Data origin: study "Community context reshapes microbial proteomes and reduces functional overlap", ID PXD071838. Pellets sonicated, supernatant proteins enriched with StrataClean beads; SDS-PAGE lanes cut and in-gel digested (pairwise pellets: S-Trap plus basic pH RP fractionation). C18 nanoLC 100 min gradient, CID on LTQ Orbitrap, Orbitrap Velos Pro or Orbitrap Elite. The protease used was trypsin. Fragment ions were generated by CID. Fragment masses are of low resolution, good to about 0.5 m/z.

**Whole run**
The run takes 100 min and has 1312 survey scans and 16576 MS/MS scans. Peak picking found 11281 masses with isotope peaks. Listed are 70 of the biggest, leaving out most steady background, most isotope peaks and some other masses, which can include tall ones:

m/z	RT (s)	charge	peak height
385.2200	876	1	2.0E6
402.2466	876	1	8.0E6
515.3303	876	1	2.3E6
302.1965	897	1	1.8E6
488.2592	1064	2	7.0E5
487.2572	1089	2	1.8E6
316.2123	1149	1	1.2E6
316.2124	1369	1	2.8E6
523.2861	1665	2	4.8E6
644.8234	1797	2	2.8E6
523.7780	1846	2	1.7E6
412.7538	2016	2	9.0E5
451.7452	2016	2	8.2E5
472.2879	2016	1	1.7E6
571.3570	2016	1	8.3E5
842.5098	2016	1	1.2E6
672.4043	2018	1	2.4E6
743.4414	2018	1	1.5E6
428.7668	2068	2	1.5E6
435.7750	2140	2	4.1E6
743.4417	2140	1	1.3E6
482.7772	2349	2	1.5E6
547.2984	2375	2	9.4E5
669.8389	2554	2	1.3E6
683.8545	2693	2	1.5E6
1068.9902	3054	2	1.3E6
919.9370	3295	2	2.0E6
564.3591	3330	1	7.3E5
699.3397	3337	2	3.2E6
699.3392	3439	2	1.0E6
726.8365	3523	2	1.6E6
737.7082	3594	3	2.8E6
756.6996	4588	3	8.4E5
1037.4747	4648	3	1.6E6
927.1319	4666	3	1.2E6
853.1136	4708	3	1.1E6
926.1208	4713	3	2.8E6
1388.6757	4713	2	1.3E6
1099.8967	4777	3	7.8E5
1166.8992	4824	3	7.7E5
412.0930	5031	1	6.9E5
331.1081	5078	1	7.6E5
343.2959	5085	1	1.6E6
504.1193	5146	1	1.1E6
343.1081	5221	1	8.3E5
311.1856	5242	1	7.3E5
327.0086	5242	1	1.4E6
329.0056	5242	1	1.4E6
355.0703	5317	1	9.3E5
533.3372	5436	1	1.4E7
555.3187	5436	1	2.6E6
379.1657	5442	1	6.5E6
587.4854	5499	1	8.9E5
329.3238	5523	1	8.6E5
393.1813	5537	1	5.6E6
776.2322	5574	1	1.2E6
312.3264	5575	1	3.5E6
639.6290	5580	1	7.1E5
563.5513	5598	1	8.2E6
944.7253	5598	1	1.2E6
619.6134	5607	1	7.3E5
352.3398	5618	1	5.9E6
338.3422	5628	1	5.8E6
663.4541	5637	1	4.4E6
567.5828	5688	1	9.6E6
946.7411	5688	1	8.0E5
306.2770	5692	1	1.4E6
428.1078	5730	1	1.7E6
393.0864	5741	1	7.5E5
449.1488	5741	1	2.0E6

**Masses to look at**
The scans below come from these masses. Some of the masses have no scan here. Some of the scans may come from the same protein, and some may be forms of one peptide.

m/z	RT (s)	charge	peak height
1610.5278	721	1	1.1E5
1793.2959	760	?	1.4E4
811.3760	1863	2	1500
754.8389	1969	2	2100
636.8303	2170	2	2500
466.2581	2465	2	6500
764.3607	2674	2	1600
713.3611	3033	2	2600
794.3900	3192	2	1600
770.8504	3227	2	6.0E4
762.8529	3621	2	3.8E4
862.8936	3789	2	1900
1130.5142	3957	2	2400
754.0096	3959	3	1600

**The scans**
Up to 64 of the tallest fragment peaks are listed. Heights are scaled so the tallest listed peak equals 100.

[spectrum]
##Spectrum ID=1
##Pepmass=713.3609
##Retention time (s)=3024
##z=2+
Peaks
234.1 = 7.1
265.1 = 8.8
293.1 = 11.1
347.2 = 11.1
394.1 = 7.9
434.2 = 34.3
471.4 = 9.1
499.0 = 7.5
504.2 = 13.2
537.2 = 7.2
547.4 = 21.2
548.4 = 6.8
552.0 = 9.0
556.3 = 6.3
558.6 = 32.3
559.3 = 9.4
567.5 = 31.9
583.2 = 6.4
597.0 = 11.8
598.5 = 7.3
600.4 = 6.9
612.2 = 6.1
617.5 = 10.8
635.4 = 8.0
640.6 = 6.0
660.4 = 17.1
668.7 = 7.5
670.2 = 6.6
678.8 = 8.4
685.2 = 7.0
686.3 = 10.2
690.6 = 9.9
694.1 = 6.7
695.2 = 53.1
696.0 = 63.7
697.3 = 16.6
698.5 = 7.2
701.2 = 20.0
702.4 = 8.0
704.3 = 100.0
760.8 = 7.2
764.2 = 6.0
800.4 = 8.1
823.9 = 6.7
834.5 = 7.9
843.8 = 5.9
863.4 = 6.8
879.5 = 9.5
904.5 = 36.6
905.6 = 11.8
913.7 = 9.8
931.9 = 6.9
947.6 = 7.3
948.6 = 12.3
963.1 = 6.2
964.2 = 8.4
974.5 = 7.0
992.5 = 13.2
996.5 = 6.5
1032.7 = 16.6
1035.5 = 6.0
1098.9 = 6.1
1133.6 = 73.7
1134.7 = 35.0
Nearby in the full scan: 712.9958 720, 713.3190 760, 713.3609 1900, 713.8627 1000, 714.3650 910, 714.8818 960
Best match: YETQDEILSISK [very high]
Assignments: y2 = 234.1, a2 = 265.1, b2 = 293.1, y3 = 347.2, b3 = 394.1, y4 = 434.2, b4-H2O = 504.2, y5 = 547.4, y5 isotope = 548.4, y10 2+ = 567.5, y6 = 660.4, parent-H2O 2+ = 704.3, y8 = 904.5, y8 isotope = 905.6, b8-H2O = 974.5, b8 = 992.5, y9 = 1032.7, y10 = 1133.6, y10 isotope = 1134.7

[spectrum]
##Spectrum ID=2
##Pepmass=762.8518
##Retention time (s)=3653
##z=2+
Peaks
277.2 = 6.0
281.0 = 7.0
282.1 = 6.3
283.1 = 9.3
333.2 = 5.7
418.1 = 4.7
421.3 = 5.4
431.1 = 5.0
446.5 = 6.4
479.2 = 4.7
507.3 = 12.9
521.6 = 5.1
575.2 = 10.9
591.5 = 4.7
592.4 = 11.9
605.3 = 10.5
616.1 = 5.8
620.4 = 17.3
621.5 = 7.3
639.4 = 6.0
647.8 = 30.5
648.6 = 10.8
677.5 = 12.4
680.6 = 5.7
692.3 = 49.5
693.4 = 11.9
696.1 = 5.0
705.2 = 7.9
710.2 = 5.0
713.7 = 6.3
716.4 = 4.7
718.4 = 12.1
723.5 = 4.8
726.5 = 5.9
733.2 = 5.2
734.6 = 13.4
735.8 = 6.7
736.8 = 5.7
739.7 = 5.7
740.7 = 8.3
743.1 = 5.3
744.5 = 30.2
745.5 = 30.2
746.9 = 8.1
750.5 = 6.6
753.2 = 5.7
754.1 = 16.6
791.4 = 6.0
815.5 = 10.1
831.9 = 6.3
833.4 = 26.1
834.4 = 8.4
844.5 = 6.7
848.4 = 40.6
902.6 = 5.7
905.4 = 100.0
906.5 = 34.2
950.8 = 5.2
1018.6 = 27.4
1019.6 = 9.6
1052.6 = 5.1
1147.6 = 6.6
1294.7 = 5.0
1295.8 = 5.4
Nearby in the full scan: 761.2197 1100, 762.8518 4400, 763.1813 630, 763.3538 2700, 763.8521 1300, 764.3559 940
Best match: VMFEIGGVSEDDAR [very high]
Assignments: b4 = 507.3, a5 = 592.4, y5 = 605.3, b5 = 620.4, b5 isotope = 621.5, y12 2+ = 647.8, b6 = 677.5, y6 = 692.3, y6 isotope = 693.4, b7-H2O = 716.4, b7 = 734.6, b7 isotope = 735.8, parent-H2O 2+ = 754.1, y7 = 791.4, b8-H2O = 815.5, b8 = 833.4, b8 isotope = 834.4, y8 = 848.4, b9-H2O = 902.6, y9 = 905.4, y9 isotope = 906.5, y10 = 1018.6, y10 isotope = 1019.6, y11 = 1147.6, y12 = 1294.7

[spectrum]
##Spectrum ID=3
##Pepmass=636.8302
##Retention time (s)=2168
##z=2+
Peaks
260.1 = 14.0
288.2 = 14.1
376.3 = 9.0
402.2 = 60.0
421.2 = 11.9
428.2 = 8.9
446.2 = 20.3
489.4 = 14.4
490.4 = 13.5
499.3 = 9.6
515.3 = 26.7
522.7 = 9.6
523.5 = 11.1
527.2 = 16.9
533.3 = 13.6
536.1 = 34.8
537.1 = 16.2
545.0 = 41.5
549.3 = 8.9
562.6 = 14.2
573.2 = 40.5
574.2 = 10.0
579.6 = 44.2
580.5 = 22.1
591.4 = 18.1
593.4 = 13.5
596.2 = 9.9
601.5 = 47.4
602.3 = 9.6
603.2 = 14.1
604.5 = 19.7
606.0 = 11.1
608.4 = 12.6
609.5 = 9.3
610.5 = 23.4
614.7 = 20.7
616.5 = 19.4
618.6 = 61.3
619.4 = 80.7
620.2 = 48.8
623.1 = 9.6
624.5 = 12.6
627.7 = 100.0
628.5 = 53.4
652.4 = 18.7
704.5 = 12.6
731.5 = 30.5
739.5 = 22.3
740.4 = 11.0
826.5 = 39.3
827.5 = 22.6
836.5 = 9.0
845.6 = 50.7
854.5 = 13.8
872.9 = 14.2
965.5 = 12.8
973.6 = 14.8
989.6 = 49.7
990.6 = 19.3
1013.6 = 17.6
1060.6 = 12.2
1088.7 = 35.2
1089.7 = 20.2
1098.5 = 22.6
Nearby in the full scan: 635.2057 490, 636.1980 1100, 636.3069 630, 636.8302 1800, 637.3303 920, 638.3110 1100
Best match: IADQNDTINIR [very high]
Assignments: y2 = 288.2, y3 = 402.2, b4 = 428.2, y4 = 515.3, y9 2+ = 545.0, y5 = 616.5, parent-H2O 2+ = 627.7, y6 = 731.5, y7 = 845.6, b8-NH3 = 854.5, y8 = 973.6, y9 = 1088.7, y9 isotope = 1089.7, b10 = 1098.5

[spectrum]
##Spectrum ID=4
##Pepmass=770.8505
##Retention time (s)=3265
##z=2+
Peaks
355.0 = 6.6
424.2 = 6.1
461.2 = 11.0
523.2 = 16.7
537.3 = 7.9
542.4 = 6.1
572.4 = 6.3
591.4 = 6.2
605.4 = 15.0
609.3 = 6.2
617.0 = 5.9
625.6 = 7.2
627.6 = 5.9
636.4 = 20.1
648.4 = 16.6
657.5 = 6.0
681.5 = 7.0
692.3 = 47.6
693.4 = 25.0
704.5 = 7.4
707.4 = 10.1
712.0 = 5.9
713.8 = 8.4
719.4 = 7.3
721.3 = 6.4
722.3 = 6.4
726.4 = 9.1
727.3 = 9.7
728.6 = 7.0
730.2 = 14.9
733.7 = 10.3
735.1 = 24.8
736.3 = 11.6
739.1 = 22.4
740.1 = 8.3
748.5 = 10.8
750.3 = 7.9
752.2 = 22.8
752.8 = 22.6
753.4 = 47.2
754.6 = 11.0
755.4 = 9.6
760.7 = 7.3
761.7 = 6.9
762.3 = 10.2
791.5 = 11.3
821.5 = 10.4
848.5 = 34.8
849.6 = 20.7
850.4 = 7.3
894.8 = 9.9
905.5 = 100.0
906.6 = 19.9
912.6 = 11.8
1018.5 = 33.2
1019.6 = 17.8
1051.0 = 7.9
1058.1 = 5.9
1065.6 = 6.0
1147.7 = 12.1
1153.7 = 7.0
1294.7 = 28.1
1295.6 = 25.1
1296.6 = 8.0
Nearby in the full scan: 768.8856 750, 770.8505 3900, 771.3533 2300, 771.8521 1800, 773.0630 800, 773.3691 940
Against scan 2, the neutral mass is about 16.00 Da heavier. The peaks in common include scan 2's y5, y6, y7, y8, y9, y10, y11 and y12. Shifted by that mass: scan 2's b4 to 523.2, b5 to 636.4, b6 to 693.4, b7 to 750.3, b8 to 849.6.
Best match: VM[+15.9949]FEIGGVSEDDAR [very high]
Assignments: b4 = 523.2, y5 = 605.4, b5 = 636.4, y6 = 692.3, b6 = 693.4, y13 2+ = 721.3, b7 = 750.3, y7 = 791.5, y8 = 848.5, b8 = 849.6, b8 isotope = 850.4, y9 = 905.5, y9 isotope = 906.6, y10 = 1018.5, y10 isotope = 1019.6, b10 = 1065.6, y11 = 1147.7, y12 = 1294.7, b12 = 1295.6, b12 isotope = 1296.6

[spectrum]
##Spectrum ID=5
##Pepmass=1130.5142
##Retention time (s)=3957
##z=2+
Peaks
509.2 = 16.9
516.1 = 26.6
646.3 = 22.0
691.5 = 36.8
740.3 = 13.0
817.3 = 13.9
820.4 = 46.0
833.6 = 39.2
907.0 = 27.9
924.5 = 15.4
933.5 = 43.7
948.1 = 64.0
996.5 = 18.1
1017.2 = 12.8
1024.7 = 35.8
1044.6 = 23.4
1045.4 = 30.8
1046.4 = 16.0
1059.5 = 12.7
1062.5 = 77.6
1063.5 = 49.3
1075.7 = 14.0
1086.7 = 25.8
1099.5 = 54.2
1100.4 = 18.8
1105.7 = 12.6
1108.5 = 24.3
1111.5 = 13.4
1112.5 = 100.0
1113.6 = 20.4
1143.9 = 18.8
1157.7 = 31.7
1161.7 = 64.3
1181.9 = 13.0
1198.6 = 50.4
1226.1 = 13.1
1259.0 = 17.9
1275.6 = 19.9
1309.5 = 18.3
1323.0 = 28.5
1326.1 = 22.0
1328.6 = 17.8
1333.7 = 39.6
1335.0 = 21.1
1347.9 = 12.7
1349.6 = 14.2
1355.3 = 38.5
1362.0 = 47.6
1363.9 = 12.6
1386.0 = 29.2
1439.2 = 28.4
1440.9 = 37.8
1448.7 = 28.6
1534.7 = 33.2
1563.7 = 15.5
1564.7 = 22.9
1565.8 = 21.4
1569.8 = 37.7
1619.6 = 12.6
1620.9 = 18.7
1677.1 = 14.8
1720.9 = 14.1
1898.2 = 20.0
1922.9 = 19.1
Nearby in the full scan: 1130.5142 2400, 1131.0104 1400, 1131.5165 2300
Best match: YSDPM[+15.9949]SDSSLVELESQISEK [very high]
Assignments: y6 = 691.5, y7 = 820.4, y8 = 933.5, y17 2+ = 948.1, y9-H2O = 1044.6, y9 = 1062.5, y9 isotope = 1063.5, b10 = 1099.5, b10 isotope = 1100.4, y10 = 1161.7, b11 = 1198.6, b12-H2O = 1309.5, y12 = 1362.0, b13 = 1440.9, y13 = 1448.7, y14 = 1563.7, b14 = 1569.8

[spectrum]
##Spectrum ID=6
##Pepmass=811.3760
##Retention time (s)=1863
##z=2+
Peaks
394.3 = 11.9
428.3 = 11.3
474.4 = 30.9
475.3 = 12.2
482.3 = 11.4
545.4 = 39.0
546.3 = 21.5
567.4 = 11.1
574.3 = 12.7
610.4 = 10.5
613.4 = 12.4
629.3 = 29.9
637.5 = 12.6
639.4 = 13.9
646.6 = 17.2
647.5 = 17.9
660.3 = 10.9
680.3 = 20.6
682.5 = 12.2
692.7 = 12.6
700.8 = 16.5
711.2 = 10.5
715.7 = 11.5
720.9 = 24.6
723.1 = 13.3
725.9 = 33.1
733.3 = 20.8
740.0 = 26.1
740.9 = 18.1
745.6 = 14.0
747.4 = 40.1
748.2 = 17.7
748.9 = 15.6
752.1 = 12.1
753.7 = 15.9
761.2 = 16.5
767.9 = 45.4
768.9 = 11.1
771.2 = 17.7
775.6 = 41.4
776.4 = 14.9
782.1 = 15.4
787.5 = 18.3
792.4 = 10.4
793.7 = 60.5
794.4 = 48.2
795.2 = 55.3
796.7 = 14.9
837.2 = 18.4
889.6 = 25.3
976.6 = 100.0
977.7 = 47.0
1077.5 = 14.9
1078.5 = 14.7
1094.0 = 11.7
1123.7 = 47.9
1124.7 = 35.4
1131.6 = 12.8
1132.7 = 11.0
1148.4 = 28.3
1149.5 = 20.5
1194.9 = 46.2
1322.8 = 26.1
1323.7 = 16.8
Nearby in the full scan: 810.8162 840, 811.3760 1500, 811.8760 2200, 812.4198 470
Best match: GNQGAAFSAASDAPTEK [very high]
Assignments: b5 = 428.3, y4 = 474.4, y4 isotope = 475.3, b6-NH3 = 482.3, y5 = 545.4, b7-NH3 = 629.3, b7 = 646.6, y6 = 660.3, y15 2+ = 725.9, b8 = 733.3, y7 = 747.4, b9-NH3 = 787.5, y9 = 889.6, y10 = 976.6, y10 isotope = 977.7, b12 = 1077.5, y11 = 1123.7, y11 isotope = 1124.7, b13-NH3 = 1131.6, b13-NH3 isotope = 1132.7, b13 = 1148.4, b13 isotope = 1149.5, y12 = 1194.9, y14 = 1322.8, y14 isotope = 1323.7

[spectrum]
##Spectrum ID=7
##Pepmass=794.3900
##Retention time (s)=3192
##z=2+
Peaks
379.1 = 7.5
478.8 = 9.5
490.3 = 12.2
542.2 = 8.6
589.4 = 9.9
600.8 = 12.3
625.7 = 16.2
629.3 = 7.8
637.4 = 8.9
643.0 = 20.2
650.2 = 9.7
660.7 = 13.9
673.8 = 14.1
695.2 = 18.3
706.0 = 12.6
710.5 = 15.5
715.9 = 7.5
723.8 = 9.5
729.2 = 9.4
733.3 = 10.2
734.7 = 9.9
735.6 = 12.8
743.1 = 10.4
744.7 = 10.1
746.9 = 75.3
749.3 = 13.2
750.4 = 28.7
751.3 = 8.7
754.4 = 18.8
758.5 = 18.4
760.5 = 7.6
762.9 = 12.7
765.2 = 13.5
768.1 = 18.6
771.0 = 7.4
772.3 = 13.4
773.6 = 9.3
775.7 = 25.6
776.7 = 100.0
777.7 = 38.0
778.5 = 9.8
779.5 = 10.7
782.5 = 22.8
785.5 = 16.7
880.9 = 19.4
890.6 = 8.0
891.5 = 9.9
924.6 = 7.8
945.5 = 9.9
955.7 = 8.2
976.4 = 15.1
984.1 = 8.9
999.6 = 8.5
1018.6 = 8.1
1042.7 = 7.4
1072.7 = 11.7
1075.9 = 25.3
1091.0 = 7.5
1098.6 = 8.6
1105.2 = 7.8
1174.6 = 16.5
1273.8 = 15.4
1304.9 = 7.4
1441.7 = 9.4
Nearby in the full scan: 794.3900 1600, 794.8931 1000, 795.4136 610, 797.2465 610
Best match: NAEVVVEEEVDLDK [high]
Assignments: y4 = 490.3, y5 = 589.4, y11 2+ = 637.4, parent-H2O 2+ = 785.5, y8 = 976.4, b9 = 999.6, b10 = 1098.6, y10 = 1174.6, y11 = 1273.8, b13 = 1441.7

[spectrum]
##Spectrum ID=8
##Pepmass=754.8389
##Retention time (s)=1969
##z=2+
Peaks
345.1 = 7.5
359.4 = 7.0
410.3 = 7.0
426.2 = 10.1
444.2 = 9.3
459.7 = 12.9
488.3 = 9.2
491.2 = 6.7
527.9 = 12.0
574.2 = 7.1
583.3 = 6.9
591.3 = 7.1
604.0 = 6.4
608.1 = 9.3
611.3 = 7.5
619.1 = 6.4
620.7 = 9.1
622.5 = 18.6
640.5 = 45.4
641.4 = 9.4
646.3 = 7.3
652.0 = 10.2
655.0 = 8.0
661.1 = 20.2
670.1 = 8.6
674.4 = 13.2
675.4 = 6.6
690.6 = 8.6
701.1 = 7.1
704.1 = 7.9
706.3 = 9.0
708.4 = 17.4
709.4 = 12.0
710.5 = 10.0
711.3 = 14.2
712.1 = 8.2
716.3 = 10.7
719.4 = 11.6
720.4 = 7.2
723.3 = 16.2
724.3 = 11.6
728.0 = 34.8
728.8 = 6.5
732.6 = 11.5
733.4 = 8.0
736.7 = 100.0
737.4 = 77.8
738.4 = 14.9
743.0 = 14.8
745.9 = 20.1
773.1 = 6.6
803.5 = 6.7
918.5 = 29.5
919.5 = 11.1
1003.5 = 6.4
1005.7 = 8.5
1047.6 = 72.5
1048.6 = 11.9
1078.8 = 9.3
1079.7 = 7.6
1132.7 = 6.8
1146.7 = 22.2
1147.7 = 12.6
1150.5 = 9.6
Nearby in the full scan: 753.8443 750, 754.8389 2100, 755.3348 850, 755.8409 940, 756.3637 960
Best match: STSSVEDEDAELAR [very high]
Assignments: b4-H2O = 345.1, y3 = 359.4, b5-H2O = 444.2, y4 = 488.3, b6 = 591.3, y12 2+ = 661.1, y6 = 674.4, y6 isotope = 675.4, b7 = 706.3, y13 2+ = 711.3, parent-H2O 2+ = 745.9, y7 = 803.5, y8 = 918.5, y8 isotope = 919.5, b10-H2O = 1003.5, y9 = 1047.6, y9 isotope = 1048.6, b11-H2O = 1132.7, y10 = 1146.7, y10 isotope = 1147.7, b11 = 1150.5

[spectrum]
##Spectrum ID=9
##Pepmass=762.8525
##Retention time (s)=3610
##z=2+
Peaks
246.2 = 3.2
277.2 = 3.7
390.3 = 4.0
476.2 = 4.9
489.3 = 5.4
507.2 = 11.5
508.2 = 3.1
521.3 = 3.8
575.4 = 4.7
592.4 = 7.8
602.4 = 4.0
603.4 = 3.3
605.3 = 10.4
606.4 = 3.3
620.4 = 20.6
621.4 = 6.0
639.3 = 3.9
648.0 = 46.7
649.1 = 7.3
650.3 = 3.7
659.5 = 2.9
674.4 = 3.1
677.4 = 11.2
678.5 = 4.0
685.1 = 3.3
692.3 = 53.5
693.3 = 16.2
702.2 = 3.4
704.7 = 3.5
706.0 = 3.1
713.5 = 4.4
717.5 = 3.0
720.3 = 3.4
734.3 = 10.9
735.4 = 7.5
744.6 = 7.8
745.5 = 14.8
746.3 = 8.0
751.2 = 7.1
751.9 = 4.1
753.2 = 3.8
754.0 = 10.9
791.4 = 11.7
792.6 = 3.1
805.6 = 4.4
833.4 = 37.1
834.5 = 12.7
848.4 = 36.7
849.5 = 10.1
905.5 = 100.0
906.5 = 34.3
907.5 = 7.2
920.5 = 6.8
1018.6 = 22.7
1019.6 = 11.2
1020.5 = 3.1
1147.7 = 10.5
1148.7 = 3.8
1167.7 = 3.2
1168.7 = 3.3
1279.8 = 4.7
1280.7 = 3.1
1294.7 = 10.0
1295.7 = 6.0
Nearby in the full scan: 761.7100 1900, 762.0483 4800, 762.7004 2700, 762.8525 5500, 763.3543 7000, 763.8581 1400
The same precursor as scan 2. Recurring here: scan 2's y6, y7, y8, y9, y10, y11, y12 and y12 2+.
Best match: VMFEIGGVSEDDAR [very high]
Assignments: y2 = 246.2, y4 = 476.2, b4-H2O = 489.3, b4 = 507.2, b4 isotope = 508.2, a5 = 592.4, b5-H2O = 602.4, y5 = 605.3, y5 isotope = 606.4, b5 = 620.4, b5 isotope = 621.4, y12 2+ = 648.0, b6-H2O = 659.5, y6-H2O = 674.4, b6 = 677.4, b6 isotope = 678.5, y6 = 692.3, y6 isotope = 693.3, y13 2+ = 713.5, b7 = 734.3, parent-H2O 2+ = 754.0, y7 = 791.4, y7 isotope = 792.6, a8 = 805.6, b8 = 833.4, b8 isotope = 834.5, y8 = 848.4, y8 isotope = 849.5, y9 = 905.5, y9 isotope = 906.5, b9 = 920.5, y10 = 1018.6, y10 isotope = 1019.6, y11 = 1147.7, y11 isotope = 1148.7, b12 = 1279.8, b12 isotope = 1280.7, y12 = 1294.7, y12 isotope = 1295.7

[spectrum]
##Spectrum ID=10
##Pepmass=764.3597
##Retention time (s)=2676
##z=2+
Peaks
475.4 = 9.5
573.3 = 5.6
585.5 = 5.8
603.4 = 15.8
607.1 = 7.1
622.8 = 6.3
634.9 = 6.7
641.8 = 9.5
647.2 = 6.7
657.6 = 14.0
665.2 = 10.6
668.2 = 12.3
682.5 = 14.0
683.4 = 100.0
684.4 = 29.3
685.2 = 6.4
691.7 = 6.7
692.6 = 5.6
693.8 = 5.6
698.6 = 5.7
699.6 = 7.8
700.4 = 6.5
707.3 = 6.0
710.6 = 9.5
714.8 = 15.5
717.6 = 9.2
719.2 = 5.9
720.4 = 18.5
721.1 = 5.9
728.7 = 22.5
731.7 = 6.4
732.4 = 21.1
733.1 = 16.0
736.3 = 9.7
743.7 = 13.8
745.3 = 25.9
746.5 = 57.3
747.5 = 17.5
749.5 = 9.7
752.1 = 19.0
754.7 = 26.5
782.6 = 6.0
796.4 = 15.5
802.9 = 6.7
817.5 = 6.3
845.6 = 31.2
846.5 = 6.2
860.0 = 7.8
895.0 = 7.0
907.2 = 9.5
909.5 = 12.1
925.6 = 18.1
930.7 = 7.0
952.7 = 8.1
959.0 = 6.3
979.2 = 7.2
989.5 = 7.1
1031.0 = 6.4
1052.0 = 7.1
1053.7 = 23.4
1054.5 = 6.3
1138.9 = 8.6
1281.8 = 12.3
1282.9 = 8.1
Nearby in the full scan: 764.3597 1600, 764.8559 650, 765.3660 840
Best match: VM[+15.9949]DIQEIPM[+15.9949]EYK [very high]
Assignments: b4 = 475.4, b5-H2O = 585.5, b5 = 603.4, y5 = 683.4, y5 isotope = 684.4, b6 = 732.4, y6 = 796.4, a7 = 817.5, b7 = 845.6, b7 isotope = 846.5, y7 = 925.6, y8 = 1053.7, y8 isotope = 1054.5, y10 = 1281.8, y10 isotope = 1282.9

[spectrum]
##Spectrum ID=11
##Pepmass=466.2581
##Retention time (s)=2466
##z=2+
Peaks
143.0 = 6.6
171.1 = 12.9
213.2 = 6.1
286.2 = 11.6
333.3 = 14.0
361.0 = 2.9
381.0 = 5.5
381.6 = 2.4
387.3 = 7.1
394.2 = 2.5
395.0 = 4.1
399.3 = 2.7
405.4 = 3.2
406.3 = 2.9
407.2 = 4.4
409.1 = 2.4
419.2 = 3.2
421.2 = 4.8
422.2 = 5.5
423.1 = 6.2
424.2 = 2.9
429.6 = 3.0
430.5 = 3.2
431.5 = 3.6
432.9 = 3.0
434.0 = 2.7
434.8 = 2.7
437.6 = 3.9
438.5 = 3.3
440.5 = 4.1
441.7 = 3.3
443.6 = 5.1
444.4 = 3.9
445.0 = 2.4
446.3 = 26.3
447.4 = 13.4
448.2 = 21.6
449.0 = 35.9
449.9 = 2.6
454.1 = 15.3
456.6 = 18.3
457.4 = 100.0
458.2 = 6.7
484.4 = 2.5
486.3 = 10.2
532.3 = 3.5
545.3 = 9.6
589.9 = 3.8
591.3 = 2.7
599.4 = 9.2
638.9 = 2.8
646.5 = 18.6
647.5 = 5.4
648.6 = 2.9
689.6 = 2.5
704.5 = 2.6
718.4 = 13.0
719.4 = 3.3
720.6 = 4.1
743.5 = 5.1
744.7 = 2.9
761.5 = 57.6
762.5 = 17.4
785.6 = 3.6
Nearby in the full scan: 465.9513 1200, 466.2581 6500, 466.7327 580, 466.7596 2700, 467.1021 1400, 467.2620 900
Best match: GLDTVIGEK [very high]
Assignments: b2 = 171.1, b3 = 286.2, y3 = 333.3, b4 = 387.3, y4 = 446.3, parent-H2O 2+ = 457.4, b5 = 486.3, y5 = 545.3, b6 = 599.4, y6 = 646.5, y6 isotope = 647.5, y7-H2O = 743.5, y7-H2O isotope = 744.7, y7 = 761.5, y7 isotope = 762.5, b8 = 785.6

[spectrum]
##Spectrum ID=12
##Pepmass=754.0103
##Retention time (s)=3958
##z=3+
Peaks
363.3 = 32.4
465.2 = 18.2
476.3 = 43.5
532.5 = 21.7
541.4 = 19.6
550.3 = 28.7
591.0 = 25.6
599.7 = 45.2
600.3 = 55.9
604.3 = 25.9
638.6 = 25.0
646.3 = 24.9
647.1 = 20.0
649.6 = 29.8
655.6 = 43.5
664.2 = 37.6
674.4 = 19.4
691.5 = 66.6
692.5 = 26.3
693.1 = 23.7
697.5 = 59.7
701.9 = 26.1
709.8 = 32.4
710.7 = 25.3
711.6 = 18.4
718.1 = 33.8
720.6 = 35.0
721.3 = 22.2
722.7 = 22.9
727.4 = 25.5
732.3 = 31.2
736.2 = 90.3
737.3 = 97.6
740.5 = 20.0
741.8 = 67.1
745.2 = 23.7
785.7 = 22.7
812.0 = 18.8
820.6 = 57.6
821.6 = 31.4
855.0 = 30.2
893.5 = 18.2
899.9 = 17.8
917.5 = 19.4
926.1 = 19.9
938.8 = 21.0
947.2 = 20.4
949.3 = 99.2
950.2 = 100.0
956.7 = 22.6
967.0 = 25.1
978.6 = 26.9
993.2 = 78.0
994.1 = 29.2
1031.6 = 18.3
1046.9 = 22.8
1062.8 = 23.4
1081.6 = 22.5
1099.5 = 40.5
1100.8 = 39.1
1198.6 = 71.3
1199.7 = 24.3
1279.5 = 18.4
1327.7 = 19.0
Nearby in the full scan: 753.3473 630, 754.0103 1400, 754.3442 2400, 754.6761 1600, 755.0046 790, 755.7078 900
Same neutral mass as scan 5, in a different charge state and at about the same time. Recurring here: that scan's b10, b11, y6, y7 and y9.
Best match: YSDPM[+15.9949]SDSSLVELESQISEK [very high]
Assignments: y3 = 363.3, y4 = 476.3, b10-H2O 2+ = 541.4, b10 2+ = 550.3, b11-H2O 2+ = 591.0, b11 2+ = 599.7, y5 = 604.3, b12-H2O 2+ = 655.6, b12 2+ = 664.2, y6-NH3 = 674.4, y6 = 691.5, y6 isotope = 692.5, b6 = 697.5, b14 2+ = 785.7, y7 = 820.6, y7 isotope = 821.6, y16 2+ = 899.9, b17 2+ = 949.3, b18 2+ = 993.2, y9 = 1062.8, b10 = 1099.5, b11 = 1198.6, b11 isotope = 1199.7, b12 = 1327.7

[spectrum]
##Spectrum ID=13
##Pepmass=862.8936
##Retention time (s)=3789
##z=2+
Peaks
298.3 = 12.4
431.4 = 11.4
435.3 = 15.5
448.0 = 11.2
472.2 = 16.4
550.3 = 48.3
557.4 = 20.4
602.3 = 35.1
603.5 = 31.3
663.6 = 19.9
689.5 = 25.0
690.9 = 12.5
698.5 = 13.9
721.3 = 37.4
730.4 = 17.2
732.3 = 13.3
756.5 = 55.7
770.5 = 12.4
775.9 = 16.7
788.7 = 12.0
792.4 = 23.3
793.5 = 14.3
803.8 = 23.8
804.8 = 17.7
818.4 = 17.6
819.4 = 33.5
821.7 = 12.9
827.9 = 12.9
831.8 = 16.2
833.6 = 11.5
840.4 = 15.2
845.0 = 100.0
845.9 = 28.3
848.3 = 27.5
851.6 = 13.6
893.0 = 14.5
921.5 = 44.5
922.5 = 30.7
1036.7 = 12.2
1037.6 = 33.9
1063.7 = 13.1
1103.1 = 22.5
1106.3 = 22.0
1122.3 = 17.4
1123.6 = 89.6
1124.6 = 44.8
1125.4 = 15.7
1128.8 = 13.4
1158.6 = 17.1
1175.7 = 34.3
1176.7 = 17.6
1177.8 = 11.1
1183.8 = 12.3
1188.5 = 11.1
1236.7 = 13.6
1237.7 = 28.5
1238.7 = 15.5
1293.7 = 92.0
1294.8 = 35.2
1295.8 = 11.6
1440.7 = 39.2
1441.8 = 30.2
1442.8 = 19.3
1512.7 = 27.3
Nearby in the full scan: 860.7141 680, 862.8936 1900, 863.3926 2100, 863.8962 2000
Best match: NVAFGLSDEEIDMER [very high]
Assignments: y3 = 435.3, y4 = 550.3, b6 = 602.3, b7 = 689.5, y12 2+ = 721.3, y13 2+ = 756.5, y6 = 792.4, y6 isotope = 793.5, y7 = 921.5, y7 isotope = 922.5, y9 = 1123.6, y9 isotope = 1124.6, b11-NH3 = 1158.6, b11 = 1175.7, b11 isotope = 1176.7, y10 = 1236.7, y11 = 1293.7, y11 isotope = 1294.8, y12 = 1440.7, y12 isotope = 1441.8

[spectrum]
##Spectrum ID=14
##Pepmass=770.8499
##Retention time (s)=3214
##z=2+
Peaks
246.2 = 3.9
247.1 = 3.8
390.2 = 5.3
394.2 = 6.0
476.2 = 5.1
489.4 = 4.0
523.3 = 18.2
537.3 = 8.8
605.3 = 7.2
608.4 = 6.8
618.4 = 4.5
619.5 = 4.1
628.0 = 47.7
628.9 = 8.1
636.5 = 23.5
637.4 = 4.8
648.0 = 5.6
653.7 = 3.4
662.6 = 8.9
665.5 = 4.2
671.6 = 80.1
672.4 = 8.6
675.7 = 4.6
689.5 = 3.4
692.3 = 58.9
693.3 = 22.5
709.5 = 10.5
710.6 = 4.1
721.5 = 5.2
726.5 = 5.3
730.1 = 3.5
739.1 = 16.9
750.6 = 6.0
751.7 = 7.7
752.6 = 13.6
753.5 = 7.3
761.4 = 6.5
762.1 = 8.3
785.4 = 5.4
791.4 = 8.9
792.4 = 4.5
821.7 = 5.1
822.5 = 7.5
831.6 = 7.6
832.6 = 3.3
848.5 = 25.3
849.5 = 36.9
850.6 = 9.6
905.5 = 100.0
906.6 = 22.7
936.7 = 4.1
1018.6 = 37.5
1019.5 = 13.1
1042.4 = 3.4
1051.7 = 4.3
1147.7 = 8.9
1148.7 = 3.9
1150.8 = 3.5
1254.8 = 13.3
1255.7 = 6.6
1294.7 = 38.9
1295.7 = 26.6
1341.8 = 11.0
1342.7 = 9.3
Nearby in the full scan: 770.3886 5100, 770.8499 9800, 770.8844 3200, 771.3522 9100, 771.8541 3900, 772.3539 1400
The same precursor as scan 4. Shared peaks include that scan's y6, y7, y8, y9, y10, y11, y12 and y13 2+.
Best match: VM[+15.9949]FEIGGVSEDDAR [very high]
Assignments: y2 = 246.2, b3 = 394.2, y4 = 476.2, b4 = 523.3, y5 = 605.3, a5 = 608.4, b5-H2O = 618.4, b5 = 636.5, b5 isotope = 637.4, y12 2+ = 648.0, a6 = 665.5, y6 = 692.3, y13 2+ = 721.5, b7 = 750.6, parent-H2O 2+ = 762.1, y7 = 791.4, y7 isotope = 792.4, y8 = 848.5, b8 = 849.5, b8 isotope = 850.6, y9 = 905.5, y9 isotope = 906.6, b9 = 936.7, y10 = 1018.6, y10 isotope = 1019.5, y11 = 1147.7, y11 isotope = 1148.7, y12 = 1294.7, b12 = 1295.7

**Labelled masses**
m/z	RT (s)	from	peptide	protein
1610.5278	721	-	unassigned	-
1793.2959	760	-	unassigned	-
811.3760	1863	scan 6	GNQGAAFSAASDAPTEK	infB
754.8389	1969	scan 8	STSSVEDEDAELAR	infB
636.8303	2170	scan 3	IADQNDTINIR	Alpha-D-xyloside xylohydrolase (A0A1M5WB85)
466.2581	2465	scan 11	GLDTVIGEK	ABC-type multidrug transport system, ATPase and permease component (A0A1M5YNG8)
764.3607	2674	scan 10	VM[+15.9949]DIQEIPM[+15.9949]EYK	ABC-type multidrug transport system, ATPase and permease component (A0A1M5YNG8)
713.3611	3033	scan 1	YETQDEILSISK	Alpha-D-xyloside xylohydrolase (A0A1M5WB85)
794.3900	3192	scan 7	NAEVVVEEEVDLDK	greA
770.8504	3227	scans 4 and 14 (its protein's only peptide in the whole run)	VM[+15.9949]FEIGGVSEDDAR	rplP (rests on one peptide)
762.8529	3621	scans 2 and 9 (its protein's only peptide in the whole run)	VMFEIGGVSEDDAR	rplP (rests on one peptide)
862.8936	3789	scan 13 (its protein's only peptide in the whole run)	NVAFGLSDEEIDMER	ABC-type multidrug transport system, ATPase and permease component (A0A1M6A7J6) (rests on one peptide)
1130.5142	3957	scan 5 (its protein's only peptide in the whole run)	YSDPM[+15.9949]SDSSLVELESQISEK	Uncharacterized protein (A0A1M6FIF5) (rests on one peptide)
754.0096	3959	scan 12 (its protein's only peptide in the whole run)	YSDPM[+15.9949]SDSSLVELESQISEK	Uncharacterized protein (A0A1M6FIF5) (rests on one peptide)

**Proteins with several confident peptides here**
- Scans 1 and 3: 2 peptides of Alpha-D-xyloside xylohydrolase (SAMN02745229_00985, A0A1M5WB85, Butyrivibrio fibrisolvens). These scans cover residues 283-294 and 688-698 of its 819 residues.
- Scans 6 and 8: 2 peptides of Translation initiation factor IF-2 (infB, A0A1M6CDV7, Butyrivibrio fibrisolvens). These scans cover residues 35-48 and 363-379 of its 1010 residues.
- Scans 10 and 11: 2 peptides of ABC-type multidrug transport system, ATPase and permease component (SAMN02745229_01612, A0A1M5YNG8, Butyrivibrio fibrisolvens). These scans cover residues 324-335 and 472-480 of its 565 residues.